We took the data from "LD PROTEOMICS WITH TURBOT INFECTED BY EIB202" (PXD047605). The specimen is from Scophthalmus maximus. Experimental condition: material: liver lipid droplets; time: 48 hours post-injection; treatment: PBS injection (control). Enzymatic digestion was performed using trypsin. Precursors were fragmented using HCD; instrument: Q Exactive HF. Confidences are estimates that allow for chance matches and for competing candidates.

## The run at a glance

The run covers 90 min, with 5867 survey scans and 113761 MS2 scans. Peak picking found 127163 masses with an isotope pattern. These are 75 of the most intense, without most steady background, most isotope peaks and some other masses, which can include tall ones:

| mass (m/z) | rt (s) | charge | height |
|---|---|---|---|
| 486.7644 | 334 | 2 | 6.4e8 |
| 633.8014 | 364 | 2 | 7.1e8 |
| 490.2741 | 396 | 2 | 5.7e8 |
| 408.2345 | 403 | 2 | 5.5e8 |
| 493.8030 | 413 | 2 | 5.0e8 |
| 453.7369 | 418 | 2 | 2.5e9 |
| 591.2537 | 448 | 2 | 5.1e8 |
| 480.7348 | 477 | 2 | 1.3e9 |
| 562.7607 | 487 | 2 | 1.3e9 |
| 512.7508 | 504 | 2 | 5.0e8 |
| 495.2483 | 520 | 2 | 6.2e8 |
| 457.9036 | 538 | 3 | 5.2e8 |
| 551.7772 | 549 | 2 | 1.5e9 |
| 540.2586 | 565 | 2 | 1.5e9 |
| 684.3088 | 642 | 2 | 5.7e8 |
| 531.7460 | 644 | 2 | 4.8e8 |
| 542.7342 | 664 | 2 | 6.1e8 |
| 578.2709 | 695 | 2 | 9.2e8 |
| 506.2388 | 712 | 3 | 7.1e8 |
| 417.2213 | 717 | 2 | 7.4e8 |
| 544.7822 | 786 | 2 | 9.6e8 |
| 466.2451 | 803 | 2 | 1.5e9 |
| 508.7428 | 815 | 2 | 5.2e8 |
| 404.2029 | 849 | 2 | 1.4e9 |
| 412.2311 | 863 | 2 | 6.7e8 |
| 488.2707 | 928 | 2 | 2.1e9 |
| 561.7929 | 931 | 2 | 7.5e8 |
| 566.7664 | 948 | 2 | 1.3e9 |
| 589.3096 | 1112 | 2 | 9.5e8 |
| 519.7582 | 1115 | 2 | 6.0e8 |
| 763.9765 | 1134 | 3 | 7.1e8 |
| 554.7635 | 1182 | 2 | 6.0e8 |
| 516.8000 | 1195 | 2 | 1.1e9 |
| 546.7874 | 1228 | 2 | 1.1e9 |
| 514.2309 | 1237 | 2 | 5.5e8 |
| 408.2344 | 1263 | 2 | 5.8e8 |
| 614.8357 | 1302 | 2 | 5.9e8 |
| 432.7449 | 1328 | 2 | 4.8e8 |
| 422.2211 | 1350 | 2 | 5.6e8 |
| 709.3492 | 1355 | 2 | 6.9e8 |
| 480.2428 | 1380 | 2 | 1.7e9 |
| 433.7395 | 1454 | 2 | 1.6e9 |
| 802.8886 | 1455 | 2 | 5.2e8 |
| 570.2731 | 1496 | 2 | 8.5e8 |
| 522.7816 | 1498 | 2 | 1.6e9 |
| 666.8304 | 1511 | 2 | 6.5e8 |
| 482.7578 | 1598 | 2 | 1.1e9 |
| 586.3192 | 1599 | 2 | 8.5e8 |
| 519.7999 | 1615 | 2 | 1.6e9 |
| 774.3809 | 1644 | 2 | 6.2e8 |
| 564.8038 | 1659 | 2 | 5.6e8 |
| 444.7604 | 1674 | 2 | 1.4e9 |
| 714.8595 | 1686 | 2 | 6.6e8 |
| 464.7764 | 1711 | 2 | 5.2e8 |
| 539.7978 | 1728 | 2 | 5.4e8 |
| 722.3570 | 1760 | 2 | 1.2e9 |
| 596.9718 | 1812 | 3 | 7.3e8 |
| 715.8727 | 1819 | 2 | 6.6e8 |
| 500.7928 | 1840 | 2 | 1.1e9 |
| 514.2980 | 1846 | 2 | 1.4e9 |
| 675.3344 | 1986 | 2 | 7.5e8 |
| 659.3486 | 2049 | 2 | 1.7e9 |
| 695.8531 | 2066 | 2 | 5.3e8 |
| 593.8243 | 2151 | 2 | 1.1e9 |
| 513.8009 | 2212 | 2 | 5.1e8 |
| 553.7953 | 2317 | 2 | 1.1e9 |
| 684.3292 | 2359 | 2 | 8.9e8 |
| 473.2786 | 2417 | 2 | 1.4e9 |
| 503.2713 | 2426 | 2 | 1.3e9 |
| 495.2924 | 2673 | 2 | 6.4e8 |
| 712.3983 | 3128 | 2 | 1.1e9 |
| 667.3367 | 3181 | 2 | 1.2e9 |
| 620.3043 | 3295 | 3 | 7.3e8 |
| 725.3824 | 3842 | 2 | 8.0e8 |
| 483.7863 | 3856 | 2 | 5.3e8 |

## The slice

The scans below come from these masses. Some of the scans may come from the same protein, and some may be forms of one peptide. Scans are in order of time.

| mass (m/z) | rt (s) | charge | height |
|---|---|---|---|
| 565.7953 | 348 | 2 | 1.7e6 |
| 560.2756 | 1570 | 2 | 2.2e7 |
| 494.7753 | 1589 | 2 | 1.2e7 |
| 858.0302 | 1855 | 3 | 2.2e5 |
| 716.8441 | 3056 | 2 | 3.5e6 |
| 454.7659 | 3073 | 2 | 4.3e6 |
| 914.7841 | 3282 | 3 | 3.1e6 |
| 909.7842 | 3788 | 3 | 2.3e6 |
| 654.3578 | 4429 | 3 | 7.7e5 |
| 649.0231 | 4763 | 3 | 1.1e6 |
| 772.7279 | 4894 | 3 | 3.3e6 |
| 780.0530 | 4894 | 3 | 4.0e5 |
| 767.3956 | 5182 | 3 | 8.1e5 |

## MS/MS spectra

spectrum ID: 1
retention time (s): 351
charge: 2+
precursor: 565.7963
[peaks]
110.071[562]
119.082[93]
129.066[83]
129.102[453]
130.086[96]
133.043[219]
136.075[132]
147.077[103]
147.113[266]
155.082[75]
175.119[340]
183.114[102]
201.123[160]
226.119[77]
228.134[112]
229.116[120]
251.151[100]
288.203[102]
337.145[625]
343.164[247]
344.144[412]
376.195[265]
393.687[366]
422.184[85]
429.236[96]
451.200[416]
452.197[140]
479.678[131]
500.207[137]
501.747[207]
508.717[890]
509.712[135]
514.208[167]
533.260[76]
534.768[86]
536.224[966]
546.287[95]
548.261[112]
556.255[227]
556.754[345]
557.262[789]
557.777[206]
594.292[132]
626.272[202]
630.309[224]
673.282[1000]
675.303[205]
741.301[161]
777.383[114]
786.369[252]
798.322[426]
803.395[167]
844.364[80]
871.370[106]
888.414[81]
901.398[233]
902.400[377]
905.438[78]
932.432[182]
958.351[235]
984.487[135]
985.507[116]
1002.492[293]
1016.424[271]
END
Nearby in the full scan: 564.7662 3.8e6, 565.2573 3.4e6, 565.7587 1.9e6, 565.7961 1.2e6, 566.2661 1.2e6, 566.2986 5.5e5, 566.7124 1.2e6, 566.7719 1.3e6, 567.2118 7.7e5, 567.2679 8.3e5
Fragment annotation:
  129.102 y1-H2O
  1002.492 y8
  147.113 y1
  630.309 y5
  501.747 y8^2+
  984.487 b8
  777.383 y6
  130.086 y1-NH3
  888.414 y7-NH3
  905.438 y7
  533.260 y4
Peptide: KPQFPEQEK
Estimated confidence: strong, 90%
Alternatives: none found

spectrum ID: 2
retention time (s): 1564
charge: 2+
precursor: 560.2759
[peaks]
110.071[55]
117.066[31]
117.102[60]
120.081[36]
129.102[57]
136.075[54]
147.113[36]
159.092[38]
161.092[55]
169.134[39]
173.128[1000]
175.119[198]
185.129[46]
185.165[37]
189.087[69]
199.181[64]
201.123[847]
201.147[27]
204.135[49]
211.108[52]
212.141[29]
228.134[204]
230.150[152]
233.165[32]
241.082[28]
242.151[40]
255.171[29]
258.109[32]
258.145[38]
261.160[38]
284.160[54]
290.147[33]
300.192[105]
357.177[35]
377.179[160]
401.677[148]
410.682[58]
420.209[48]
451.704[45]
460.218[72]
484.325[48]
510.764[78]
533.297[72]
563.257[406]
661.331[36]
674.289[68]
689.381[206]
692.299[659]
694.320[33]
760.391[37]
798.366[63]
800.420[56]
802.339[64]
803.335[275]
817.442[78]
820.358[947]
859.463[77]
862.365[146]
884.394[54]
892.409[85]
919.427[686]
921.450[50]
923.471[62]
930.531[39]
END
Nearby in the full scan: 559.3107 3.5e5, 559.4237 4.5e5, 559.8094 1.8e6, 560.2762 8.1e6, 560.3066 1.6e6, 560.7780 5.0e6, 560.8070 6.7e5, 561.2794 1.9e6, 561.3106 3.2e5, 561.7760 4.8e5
Fragment annotation:
  173.128 a2
  820.358 y6
  201.123 b2
  919.427 y7
  692.299 y5
  563.257 y4
  803.335 y6-NH3
  228.134 internal-VQ
  175.119 y1
  377.179 y3
  401.677 y6-H2O^2+
  300.192 b3
  460.218 y7^2+
  674.289 y5-H2O
  410.682 y6^2+
  451.704 y7-NH3^2+
  159.092 imm W
  357.177 internal-VQE
  290.147 y2
  258.109 internal-QE
Peptide: SLVQEWSDR
Estimated confidence: very strong, 99%
Alternatives: none found
Looks chimeric with: TSLQGVLSEGK (2+, m/z 559.81): y1 147.113, b2 189.087, y2 204.135, y4 420.209, y5 533.297, y7 689.381, y8 817.442, y9 930.531

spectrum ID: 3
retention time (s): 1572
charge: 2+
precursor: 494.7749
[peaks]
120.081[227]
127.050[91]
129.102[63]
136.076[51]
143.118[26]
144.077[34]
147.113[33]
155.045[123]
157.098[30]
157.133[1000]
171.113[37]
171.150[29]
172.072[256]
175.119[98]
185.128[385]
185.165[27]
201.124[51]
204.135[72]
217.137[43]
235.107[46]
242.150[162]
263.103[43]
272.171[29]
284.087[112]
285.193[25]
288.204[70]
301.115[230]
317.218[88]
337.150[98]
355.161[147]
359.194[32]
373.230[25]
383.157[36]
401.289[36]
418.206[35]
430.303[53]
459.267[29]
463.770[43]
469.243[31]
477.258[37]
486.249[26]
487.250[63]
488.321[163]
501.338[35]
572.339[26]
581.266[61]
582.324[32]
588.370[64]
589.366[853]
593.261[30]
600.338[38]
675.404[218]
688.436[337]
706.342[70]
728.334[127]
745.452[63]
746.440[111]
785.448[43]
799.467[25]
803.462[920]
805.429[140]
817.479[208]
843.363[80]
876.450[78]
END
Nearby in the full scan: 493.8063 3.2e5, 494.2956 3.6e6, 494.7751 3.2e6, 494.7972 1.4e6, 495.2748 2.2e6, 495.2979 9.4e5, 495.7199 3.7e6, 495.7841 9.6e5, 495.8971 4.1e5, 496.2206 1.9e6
Fragment annotation:
  589.366 y5
  688.436 y6
  172.072 b2
  301.115 b3
  817.479 y7
  488.321 y4
  155.045 b2-NH3
  284.087 b3-NH3
  175.119 y1
  288.204 y2
  401.289 y3
  383.157 b4-NH3
  144.077 a2
  572.339 y5-NH3
  799.467 y7-H2O
Peptide: GNEVTSILR
Estimated confidence: very strong, 99%
Alternatives: none found

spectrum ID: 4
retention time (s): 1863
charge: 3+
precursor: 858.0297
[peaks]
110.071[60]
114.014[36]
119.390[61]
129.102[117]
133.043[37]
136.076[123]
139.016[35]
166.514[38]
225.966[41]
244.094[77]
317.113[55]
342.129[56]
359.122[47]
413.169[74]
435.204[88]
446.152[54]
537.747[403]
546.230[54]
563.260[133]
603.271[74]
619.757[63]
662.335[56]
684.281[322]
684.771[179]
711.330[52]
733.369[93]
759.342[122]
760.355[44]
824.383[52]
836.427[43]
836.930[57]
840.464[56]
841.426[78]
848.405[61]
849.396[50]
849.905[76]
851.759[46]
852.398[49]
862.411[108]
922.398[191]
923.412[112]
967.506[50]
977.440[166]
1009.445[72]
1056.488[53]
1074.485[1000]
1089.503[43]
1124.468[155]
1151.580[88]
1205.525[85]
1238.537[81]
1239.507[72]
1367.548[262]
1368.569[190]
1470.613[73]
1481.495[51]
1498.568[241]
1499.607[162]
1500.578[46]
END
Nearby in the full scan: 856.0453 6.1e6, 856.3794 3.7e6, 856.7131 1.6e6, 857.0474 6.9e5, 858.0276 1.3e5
Fragment annotation:
  1074.485 y10
  537.747 y10^2+
  684.281 b11^2+
  1367.548 b11
  1498.568 b12
  922.398 b7
  977.440 y9
  1124.468 b9
  563.260 y5
  136.076 imm Y
  759.342 b6
  129.102 y1-H2O
  862.411 y8
  733.369 y7
  435.204 y4
  1205.525 y11
  244.094 internal-NE
  603.271 y11^2+
  413.169 internal-PDEA
  1009.445 b8
  619.757 b10^2+
  662.335 y6
  342.129 internal-PDE
  446.152 internal-SDNE
  546.230 y5-NH3
  1056.488 y10-H2O
  359.122 internal-DNE
  133.043 imm C(cam)
Peptide: SVDRDWYSDNEMPDEAVQAGC[Carbamidomethyl]K
Estimated confidence: very strong, 99%
Alternatives: none found

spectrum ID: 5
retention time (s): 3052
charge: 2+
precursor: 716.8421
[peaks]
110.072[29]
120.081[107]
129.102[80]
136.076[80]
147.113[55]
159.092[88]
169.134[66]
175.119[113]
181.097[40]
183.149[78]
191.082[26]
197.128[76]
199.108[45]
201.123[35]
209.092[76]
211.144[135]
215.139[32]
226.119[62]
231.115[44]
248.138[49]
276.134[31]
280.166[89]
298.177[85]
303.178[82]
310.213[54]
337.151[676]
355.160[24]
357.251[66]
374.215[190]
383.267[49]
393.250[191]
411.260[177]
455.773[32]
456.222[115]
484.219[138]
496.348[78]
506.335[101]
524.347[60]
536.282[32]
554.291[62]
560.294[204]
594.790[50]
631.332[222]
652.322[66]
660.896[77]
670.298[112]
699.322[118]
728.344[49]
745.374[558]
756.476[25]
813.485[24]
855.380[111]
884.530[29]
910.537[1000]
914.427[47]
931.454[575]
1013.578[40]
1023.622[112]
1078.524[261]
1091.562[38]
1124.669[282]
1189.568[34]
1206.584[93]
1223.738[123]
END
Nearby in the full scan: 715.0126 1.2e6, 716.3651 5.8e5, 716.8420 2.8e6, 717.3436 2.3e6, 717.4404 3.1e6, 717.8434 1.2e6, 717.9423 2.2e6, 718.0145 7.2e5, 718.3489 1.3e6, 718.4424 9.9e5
Fragment annotation:
  337.151 b3-H2O
  931.454 y7
  745.374 y6
  1078.524 y8
  631.332 y5
  560.294 y4
  374.215 y3
  484.219 b4-H2O
  175.119 y1
  670.298 b5-H2O
  855.380 b7-H2O
  120.081 imm F
  1206.584 y9
  159.092 imm W
  303.178 y2
  209.092 b2-H2O
  652.322 y10^2+
  226.119 internal-PQ
  248.138 internal-QF-CO
  728.344 y6-NH3
  914.427 y7-NH3
  199.108 a2
  276.134 internal-QF
  355.160 b3
Peptide: EPQFWNAWAQR
Estimated confidence: very strong, 99%
Alternatives: none found
Looks chimeric with: LPVTIPVQTQPLK (2+, m/z 717.44): y1 147.113, b2 211.144, b3 310.213, y3 357.251, b4 411.260, b5 524.347, y7 813.485, y8 910.537, y9 1023.622, y10 1124.669, y11 1223.738

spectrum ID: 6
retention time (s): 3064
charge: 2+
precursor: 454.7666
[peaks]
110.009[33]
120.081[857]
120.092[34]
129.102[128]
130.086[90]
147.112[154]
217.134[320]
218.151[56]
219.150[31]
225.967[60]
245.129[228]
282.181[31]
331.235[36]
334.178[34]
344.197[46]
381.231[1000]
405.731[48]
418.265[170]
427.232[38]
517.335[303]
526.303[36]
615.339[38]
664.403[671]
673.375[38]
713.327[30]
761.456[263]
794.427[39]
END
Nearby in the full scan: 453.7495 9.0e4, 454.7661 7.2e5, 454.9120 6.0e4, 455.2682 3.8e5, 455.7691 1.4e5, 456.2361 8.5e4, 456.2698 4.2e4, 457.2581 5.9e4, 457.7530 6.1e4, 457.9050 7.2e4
Fragment annotation:
  381.231 y7^2+
  120.081 imm F
  664.403 y6
  217.134 a2
  517.335 y5
  761.456 y7
  245.129 b2
  418.265 y4
  147.112 y1
  129.102 y1-H2O
  130.086 y1-NH3
  218.151 y2
  344.197 internal-PFV
  673.375 b6-H2O
  331.235 y3
  334.178 internal-FVS
Peptide: FPFVSLAK
Estimated confidence: very strong, 99%
Alternatives: none found

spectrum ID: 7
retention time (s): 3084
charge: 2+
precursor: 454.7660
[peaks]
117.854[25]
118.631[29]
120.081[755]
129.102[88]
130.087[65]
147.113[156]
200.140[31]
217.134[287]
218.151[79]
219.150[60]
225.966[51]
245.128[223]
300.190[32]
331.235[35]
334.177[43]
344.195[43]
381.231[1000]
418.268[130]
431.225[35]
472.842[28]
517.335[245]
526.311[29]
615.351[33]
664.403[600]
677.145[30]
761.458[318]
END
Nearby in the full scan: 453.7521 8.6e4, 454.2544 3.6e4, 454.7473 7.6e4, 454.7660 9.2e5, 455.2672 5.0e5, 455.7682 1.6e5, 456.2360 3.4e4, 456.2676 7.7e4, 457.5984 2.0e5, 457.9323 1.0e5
Same precursor as scan 6 and at about the same time. Recurring here: that scan's y1, y2, y3, y4, y5, y6, y7 and y7^2+.
Fragment annotation:
  381.231 y7^2+
  120.081 imm F
  664.403 y6
  761.458 y7
  217.134 a2
  517.335 y5
  245.128 b2
  147.113 y1
  418.268 y4
  129.102 y1-H2O
  218.151 y2
  130.087 y1-NH3
  334.177 internal-FVS
  331.235 y3
  615.351 internal-PFVSLA
  200.140 y2-H2O
Peptide: FPFVSLAK
Estimated confidence: very strong, 99%
Alternatives: none found

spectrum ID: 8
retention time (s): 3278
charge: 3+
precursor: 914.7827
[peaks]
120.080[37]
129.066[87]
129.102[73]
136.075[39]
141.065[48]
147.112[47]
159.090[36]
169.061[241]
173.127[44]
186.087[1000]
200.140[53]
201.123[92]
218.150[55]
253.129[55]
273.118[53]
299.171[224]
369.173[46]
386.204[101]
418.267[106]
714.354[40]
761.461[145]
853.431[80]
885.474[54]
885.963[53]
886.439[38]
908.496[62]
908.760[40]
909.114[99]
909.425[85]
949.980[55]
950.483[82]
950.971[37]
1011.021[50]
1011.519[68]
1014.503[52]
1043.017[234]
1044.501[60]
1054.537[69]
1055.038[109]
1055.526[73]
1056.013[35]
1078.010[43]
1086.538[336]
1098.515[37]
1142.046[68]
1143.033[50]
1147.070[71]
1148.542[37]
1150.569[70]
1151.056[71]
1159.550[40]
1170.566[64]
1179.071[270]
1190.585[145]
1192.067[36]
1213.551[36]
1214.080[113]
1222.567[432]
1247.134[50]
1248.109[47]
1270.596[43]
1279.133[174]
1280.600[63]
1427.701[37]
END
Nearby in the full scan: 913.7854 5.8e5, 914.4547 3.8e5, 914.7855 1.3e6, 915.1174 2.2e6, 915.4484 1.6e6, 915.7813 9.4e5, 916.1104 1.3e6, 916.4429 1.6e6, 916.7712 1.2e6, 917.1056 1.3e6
Compared with scan 6, this peptide measures about 1833.81 Da heavier. Recurring here: that scan's y1, y2, y4 and y7.
Fragment annotation:
  186.087 b2
  1222.567 y22^2+
  1086.538 y19^2+
  1179.071 y21^2+
  169.061 b2-NH3
  1043.017 y18^2+
  299.171 b3
  1279.133 y23^2+
  761.461 y7
  1190.585 y22-CH4SO^2+
  1214.080 y22-NH3^2+
  1055.038 y19-CH4SO^2+ iso1
  418.267 y4
  386.204 b4
  909.114 precursor-NH3^3+
  201.123 y2-NH3
  950.483 y16^2+ iso1
  129.102 y1-H2O
  1147.070 y21-CH4SO^2+
  1150.569 y20^2+
  1054.537 y19-CH4SO^2+
  1011.519 y18-CH4SO^2+ iso1
  1142.046 y20-NH3^2+
  1170.566 y21-NH3^2+
  218.150 y2
  949.980 y16^2+
  885.474 y15^2+
  273.118 internal-SGQ
  200.140 y2-H2O
  1014.503 y17^2+
  1247.134 y23-CH4SO^2+
  1011.021 y18-CH4SO^2+
  147.112 y1
  369.173 b4-NH3
  1270.596 y23-NH3^2+
  1078.010 y19-NH3^2+
  714.354 y12^2+
  1427.701 y12
  120.080 imm F
Peptide: GQLSGQSGEETQLEM[Oxidation]DKFPFVSLAK
Estimated confidence: very strong, 99%
Alternatives: none found

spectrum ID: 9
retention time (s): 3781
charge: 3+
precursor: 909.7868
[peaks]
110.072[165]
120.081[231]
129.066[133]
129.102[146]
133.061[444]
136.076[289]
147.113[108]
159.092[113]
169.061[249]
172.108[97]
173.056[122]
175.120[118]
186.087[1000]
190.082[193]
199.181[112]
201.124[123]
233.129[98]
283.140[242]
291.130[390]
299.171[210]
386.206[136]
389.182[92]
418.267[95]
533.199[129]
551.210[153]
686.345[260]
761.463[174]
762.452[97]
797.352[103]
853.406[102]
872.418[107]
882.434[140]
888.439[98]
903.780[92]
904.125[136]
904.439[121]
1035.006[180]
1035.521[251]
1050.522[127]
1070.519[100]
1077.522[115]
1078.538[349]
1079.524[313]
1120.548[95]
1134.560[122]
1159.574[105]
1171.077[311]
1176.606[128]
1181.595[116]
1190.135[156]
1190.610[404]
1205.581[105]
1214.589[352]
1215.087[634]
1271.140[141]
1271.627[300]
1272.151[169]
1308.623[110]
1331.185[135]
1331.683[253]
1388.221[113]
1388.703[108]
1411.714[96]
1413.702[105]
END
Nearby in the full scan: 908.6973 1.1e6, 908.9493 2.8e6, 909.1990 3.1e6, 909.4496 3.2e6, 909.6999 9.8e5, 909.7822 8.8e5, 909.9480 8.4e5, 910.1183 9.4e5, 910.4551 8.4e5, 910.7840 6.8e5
Fragment annotation:
  186.087 b2
  1215.087 y22^2+ iso1
  1214.589 y22^2+
  1078.538 y19^2+
  1171.077 y21^2+
  169.061 b2-NH3
  120.081 imm F
  299.171 b3
  1035.006 y18^2+
  761.463 y7
  129.102 y1-H2O
  1271.140 y23^2+
  386.206 b4
  201.124 y2-NH3
  147.113 y1
  1205.581 y22-H2O^2+
  1411.714 y12
  418.267 y4
  903.780 precursor-NH3^3+
Peptide: GQLSGQSGEETQLEMDKFPFVSLAK at M+1
Estimated confidence: strong, 90%
Alternatives: none found

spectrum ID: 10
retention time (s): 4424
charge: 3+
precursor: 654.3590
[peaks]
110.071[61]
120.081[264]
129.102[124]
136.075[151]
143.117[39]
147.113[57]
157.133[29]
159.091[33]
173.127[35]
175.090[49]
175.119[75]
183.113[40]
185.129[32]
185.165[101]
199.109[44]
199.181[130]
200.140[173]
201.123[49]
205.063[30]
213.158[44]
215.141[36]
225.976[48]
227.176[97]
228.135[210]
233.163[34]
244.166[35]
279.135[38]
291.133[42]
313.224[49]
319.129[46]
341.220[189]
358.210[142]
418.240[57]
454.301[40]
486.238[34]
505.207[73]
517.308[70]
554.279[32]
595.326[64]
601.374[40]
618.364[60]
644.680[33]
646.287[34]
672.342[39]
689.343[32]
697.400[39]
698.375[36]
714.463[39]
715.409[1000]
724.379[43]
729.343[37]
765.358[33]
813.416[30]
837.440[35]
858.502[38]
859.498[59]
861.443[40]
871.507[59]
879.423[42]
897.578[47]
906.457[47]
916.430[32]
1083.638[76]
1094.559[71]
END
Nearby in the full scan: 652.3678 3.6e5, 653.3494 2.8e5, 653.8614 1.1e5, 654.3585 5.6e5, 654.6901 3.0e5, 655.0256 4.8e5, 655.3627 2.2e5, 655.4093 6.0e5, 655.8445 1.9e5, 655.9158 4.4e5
Fragment annotation:
  715.409 y7
  120.081 imm F
  228.135 b2
  341.220 b3
  200.140 a2
  358.210 y7^2+
  199.181 internal-LI-CO
  227.176 internal-LI
  175.119 y1
  517.308 y5
  618.364 y6
  871.507 y9
  418.240 y4
  313.224 a3
  201.123 internal-TV
  199.109 internal-PT
  183.113 internal-TV-H2O
  601.374 b5
  454.301 b4
  672.342 y14-NH3^2+
  697.400 y7-H2O
  714.463 b6
  698.375 y7-NH3
  173.127 internal-TV-CO
  205.063 internal-GM[Oxidation]
Peptide: NLILFLGDGM[Oxidation]GVPTVTAAR
Estimated confidence: very strong, 99%
Alternatives: none found

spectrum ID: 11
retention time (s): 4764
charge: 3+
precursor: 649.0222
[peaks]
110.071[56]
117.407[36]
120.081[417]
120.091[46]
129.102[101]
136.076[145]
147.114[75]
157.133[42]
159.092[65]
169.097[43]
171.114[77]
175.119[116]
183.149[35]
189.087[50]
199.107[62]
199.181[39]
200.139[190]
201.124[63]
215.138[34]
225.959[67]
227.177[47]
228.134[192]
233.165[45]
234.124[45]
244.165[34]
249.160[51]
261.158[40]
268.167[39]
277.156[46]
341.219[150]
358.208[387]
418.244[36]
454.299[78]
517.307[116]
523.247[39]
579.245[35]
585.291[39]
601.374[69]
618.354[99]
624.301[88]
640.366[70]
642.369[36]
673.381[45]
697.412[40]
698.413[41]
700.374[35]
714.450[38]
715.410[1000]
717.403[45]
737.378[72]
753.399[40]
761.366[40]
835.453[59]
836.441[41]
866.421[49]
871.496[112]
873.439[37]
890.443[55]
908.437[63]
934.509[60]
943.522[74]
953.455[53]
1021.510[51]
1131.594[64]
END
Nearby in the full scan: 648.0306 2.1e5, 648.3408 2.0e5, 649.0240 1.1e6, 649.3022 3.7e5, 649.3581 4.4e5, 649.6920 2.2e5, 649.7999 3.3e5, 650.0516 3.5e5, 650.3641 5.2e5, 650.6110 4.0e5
Compared with scan 10, this peptide measures about 16.01 Da lighter. Recurring here: scan 10's b6, y1, y4, y5, y6, y7, y7^2+ and y9.
Fragment annotation:
  715.410 y7
  120.081 imm F
  358.208 y7^2+
  228.134 b2
  200.139 a2
  341.219 b3
  175.119 y1
  517.307 y5
  871.496 y9
  618.354 y6
  454.299 b4
  171.114 internal-LG
  943.522 b9
  737.378 y15-H2O^2+
  601.374 b5
  1131.594 b11
  201.124 internal-TV
  199.107 internal-PT
  227.177 internal-LI
  233.165 internal-LF-CO
  697.412 y7-H2O
  261.158 internal-LF
  199.181 internal-LI-CO
  714.450 b6
  418.244 y4
Peptide: NLILFLGDGMGVPTVTAAR
Estimated confidence: very strong, 99%
Alternatives: none found

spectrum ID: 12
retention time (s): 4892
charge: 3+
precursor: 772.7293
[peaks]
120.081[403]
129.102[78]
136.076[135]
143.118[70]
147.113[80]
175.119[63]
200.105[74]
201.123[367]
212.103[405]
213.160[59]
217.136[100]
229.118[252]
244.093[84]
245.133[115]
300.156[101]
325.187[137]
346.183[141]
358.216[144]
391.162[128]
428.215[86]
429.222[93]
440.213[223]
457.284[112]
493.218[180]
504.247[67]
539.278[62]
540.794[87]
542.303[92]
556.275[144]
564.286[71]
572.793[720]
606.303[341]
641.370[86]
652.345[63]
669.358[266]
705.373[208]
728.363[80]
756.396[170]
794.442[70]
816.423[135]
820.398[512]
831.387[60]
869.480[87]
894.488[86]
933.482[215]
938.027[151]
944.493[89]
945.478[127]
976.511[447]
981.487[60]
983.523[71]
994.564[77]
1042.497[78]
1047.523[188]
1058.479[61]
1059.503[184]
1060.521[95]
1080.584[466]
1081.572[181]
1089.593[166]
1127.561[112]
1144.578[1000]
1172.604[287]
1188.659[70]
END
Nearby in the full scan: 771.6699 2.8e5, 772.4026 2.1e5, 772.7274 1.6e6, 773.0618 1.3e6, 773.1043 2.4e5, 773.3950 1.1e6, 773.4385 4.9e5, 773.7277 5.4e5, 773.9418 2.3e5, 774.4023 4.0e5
Fragment annotation:
  1144.578 y11
  572.793 y11^2+
  820.398 y8
  1080.584 y11-CH4SO
  212.103 internal-PN
  120.081 imm F
  201.123 a2
  606.303 y6
  1172.604 b10
  669.358 b6
  229.118 b2
  440.213 internal-PNID
  933.482 y9
  705.373 y7
  1047.523 y10
  1059.503 b9
  493.218 y5
  756.396 y8-CH4SO
  556.275 b5
  346.183 y4
  325.187 internal-NIP
  816.423 b7
  391.162 internal-FEN
  945.478 b8
  1127.561 y11-NH3
  300.156 b3
  429.222 y5-CH4SO
  542.303 y6-CH4SO
  869.480 y9-CH4SO
  540.794 y11-CH4SO^2+
  428.215 b4
  641.370 y7-CH4SO
  244.093 internal-EN
  200.105 internal-AQ
  564.286 y11-NH3^2+
  983.523 y10-CH4SO
  504.247 internal-LFEN
  175.119 y1
  213.160 internal-VI
Peptide: DIAQQLFENIPNIDVIM[Oxidation]GGGR
Estimated confidence: very strong, 99%
Alternatives: none found

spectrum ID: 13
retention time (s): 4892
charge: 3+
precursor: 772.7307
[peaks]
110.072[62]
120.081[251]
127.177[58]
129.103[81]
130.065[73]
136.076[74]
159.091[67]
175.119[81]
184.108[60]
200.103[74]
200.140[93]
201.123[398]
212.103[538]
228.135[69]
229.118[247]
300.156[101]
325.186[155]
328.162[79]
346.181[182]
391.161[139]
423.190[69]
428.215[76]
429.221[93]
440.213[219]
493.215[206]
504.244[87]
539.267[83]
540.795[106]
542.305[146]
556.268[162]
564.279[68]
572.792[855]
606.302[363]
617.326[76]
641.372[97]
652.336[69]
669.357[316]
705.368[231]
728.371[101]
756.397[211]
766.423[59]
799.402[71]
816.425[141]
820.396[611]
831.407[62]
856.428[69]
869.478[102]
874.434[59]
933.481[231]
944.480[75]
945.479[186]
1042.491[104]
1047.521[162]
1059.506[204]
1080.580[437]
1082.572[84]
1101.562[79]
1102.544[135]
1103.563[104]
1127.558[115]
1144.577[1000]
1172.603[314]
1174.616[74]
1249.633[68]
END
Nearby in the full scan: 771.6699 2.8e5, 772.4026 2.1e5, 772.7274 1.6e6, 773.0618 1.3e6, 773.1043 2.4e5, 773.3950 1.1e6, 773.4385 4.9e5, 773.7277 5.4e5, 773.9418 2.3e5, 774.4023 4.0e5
Same precursor as scan 12 and at about the same time. Shared peaks include scan 12's y5, y6, y7, y8, y9, y10, y11 and y11^2+.
Fragment annotation:
  1144.577 y11
  572.792 y11^2+
  820.396 y8
  212.103 internal-PN
  1080.580 y11-CH4SO
  201.123 a2
  606.302 y6
  669.357 b6
  1172.603 b10
  120.081 imm F
  229.118 b2
  705.368 y7
  933.481 y9
  440.213 internal-PNID
  756.397 y8-CH4SO
  493.215 y5
  1059.506 b9
  945.479 b8
  346.181 y4
  556.268 b5
  1047.521 y10
  325.186 internal-NIP
  542.305 y6-CH4SO
  816.425 b7
  391.161 internal-FEN
  1127.558 y11-NH3
  540.795 y11-CH4SO^2+
  1042.491 b9-NH3
  869.478 y9-CH4SO
  300.156 b3
  641.372 y7-CH4SO
  200.140 internal-NI-CO
  429.221 y5-CH4SO
  504.244 internal-LFEN
  175.119 y1
  328.162 internal-AQQ
  428.215 b4
  200.103 internal-AQ
  799.402 b7-NH3
  228.135 internal-NI
  652.336 b6-NH3
  564.279 y11-NH3^2+
  184.108 internal-PN-CO
Peptide: DIAQQLFENIPNIDVIM[Oxidation]GGGR
Estimated confidence: very strong, 99%
Alternatives: none found

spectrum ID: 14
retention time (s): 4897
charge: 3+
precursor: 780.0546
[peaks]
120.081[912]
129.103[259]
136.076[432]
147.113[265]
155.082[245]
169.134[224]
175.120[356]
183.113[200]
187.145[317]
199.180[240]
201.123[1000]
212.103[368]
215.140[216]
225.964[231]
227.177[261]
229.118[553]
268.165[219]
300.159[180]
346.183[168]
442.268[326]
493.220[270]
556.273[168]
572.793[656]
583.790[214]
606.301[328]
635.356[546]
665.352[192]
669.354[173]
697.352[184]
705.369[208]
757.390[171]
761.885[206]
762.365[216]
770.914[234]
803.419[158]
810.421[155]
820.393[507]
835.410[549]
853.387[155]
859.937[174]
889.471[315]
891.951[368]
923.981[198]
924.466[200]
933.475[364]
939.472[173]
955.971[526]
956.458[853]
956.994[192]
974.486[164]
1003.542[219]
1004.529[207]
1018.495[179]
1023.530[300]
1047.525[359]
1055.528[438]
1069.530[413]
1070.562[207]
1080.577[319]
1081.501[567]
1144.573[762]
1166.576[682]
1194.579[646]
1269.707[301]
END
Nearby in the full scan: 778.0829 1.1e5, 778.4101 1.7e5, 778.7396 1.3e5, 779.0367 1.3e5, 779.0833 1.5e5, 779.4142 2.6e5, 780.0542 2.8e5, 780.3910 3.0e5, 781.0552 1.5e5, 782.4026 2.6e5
Compared with scan 13, this peptide measures about 21.97 Da heavier. Recurring here: that scan's y5, y6, y7, y8, y9, y10, y11 and y11^2+. Moved by the same mass: scan 13's b9 to 1081.501, b10 to 1194.579.
Fragment annotation:
  201.123 a2
  120.081 imm F
  1144.573 y11
  1166.576 a10
  572.793 y11^2+
  1194.579 b10
  1081.501 b9
  229.118 b2
  835.410 y15^2+
  955.971 y17^2+
  820.393 y8
  1055.528 y19^2+
  212.103 internal-PN
  891.951 y16^2+
  933.475 y9
  1047.525 y10
  175.120 y1
  606.301 y6
  1080.577 y11-CH4SO
  493.220 y5
  705.369 y7
  923.981 y17-CH4SO^2+
  300.159 b3
  669.354 b6
  346.183 y4
  556.273 b5
Peptide: DIAQQLFENIPNIDVIM[Oxidation]GGGR + a sodium ion in place of a proton (+21.982 Da) (site open)
Estimated confidence: strong, 90%
Alternatives: none found

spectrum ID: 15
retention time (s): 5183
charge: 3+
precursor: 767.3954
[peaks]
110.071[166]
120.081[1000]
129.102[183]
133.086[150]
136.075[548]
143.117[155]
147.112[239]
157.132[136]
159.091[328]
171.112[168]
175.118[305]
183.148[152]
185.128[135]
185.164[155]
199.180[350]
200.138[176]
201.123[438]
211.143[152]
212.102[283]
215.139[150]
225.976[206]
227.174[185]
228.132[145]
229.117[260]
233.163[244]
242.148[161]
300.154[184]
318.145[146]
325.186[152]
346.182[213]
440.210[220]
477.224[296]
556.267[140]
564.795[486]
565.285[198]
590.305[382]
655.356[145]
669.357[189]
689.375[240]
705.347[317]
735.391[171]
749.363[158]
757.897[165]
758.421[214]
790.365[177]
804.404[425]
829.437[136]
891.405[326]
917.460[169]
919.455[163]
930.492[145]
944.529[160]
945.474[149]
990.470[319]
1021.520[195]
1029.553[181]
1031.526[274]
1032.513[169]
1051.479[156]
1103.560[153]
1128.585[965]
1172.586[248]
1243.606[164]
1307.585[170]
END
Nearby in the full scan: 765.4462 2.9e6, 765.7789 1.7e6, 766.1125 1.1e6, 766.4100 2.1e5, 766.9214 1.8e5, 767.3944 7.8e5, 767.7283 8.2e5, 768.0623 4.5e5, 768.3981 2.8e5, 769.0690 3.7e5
Relative to scan 12, this peptide measures about 16.00 Da lighter. Recurring here: scan 12's b2, b3, b5, b6, b8, b10, y1 and y4. Moved by the same mass: scan 12's y5 to 477.224, y6 to 590.305, y7 to 689.375, y8 to 804.404, y10 to 1031.526.
Fragment annotation:
  120.081 imm F
  1128.585 y11
  564.795 y11^2+
  201.123 a2
  804.404 y8
  590.305 y6
  175.118 y1
  477.224 y5
  212.102 internal-PN
  1031.526 y10
  229.117 b2
  1172.586 b10
  689.375 y7
  440.210 internal-PNID
  346.182 y4
  669.357 b6
  300.154 b3
  200.138 internal-NI-CO
  242.148 internal-QL
  183.148 internal-IP-CO
  211.143 internal-IP
  325.186 internal-NIP
  945.474 b8
  228.132 internal-NI
  556.267 b5
  157.132 internal-IA-CO
  185.128 internal-IA
Peptide: DIAQQLFENIPNIDVIMGGGR
Estimated confidence: very strong, 99%
Alternatives: none found

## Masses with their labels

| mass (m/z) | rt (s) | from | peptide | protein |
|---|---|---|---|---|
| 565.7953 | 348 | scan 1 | KPQFPEQEK | ALPL |
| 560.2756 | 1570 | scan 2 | SLVQEWSDR | ALPL |
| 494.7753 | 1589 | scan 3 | GNEVTSILR | ALPL |
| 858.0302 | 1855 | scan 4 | SVDRDWYSDNEMPDEAVQAGC[Carbamidomethyl]K | ALPL |
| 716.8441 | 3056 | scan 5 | EPQFWNAWAQR | ALPL |
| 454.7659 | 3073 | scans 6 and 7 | FPFVSLAK | ALPL |
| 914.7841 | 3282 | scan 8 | GQLSGQSGEETQLEM[Oxidation]DKFPFVSLAK | ALPL |
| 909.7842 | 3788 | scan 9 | GQLSGQSGEETQLEMDKFPFVSLAK at M+1 | ALPL |
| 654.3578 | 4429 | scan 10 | NLILFLGDGM[Oxidation]GVPTVTAAR | ALPL |
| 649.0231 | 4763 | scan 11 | NLILFLGDGMGVPTVTAAR | ALPL |
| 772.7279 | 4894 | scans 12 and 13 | DIAQQLFENIPNIDVIM[Oxidation]GGGR | ALPL |
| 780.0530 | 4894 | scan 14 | DIAQQLFENIPNIDVIM[Oxidation]GGGR, carrying a sodium ion in place of a proton (+21.982 Da) at an undetermined site | ALPL |
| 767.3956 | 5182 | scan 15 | DIAQQLFENIPNIDVIMGGGR | ALPL |

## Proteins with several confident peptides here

- Scans 1, 2, 3, 4, 5, 6, 7, 8, 9, 10, 11, 12, 13, 14 and 15: 9 peptides of Alkaline phosphatase (ALPL, A0A8D3DDR1). These scans cover residues 25-44, 62-80, 84-108, 153-161, 190-232 and 260-268 of its 532 residues.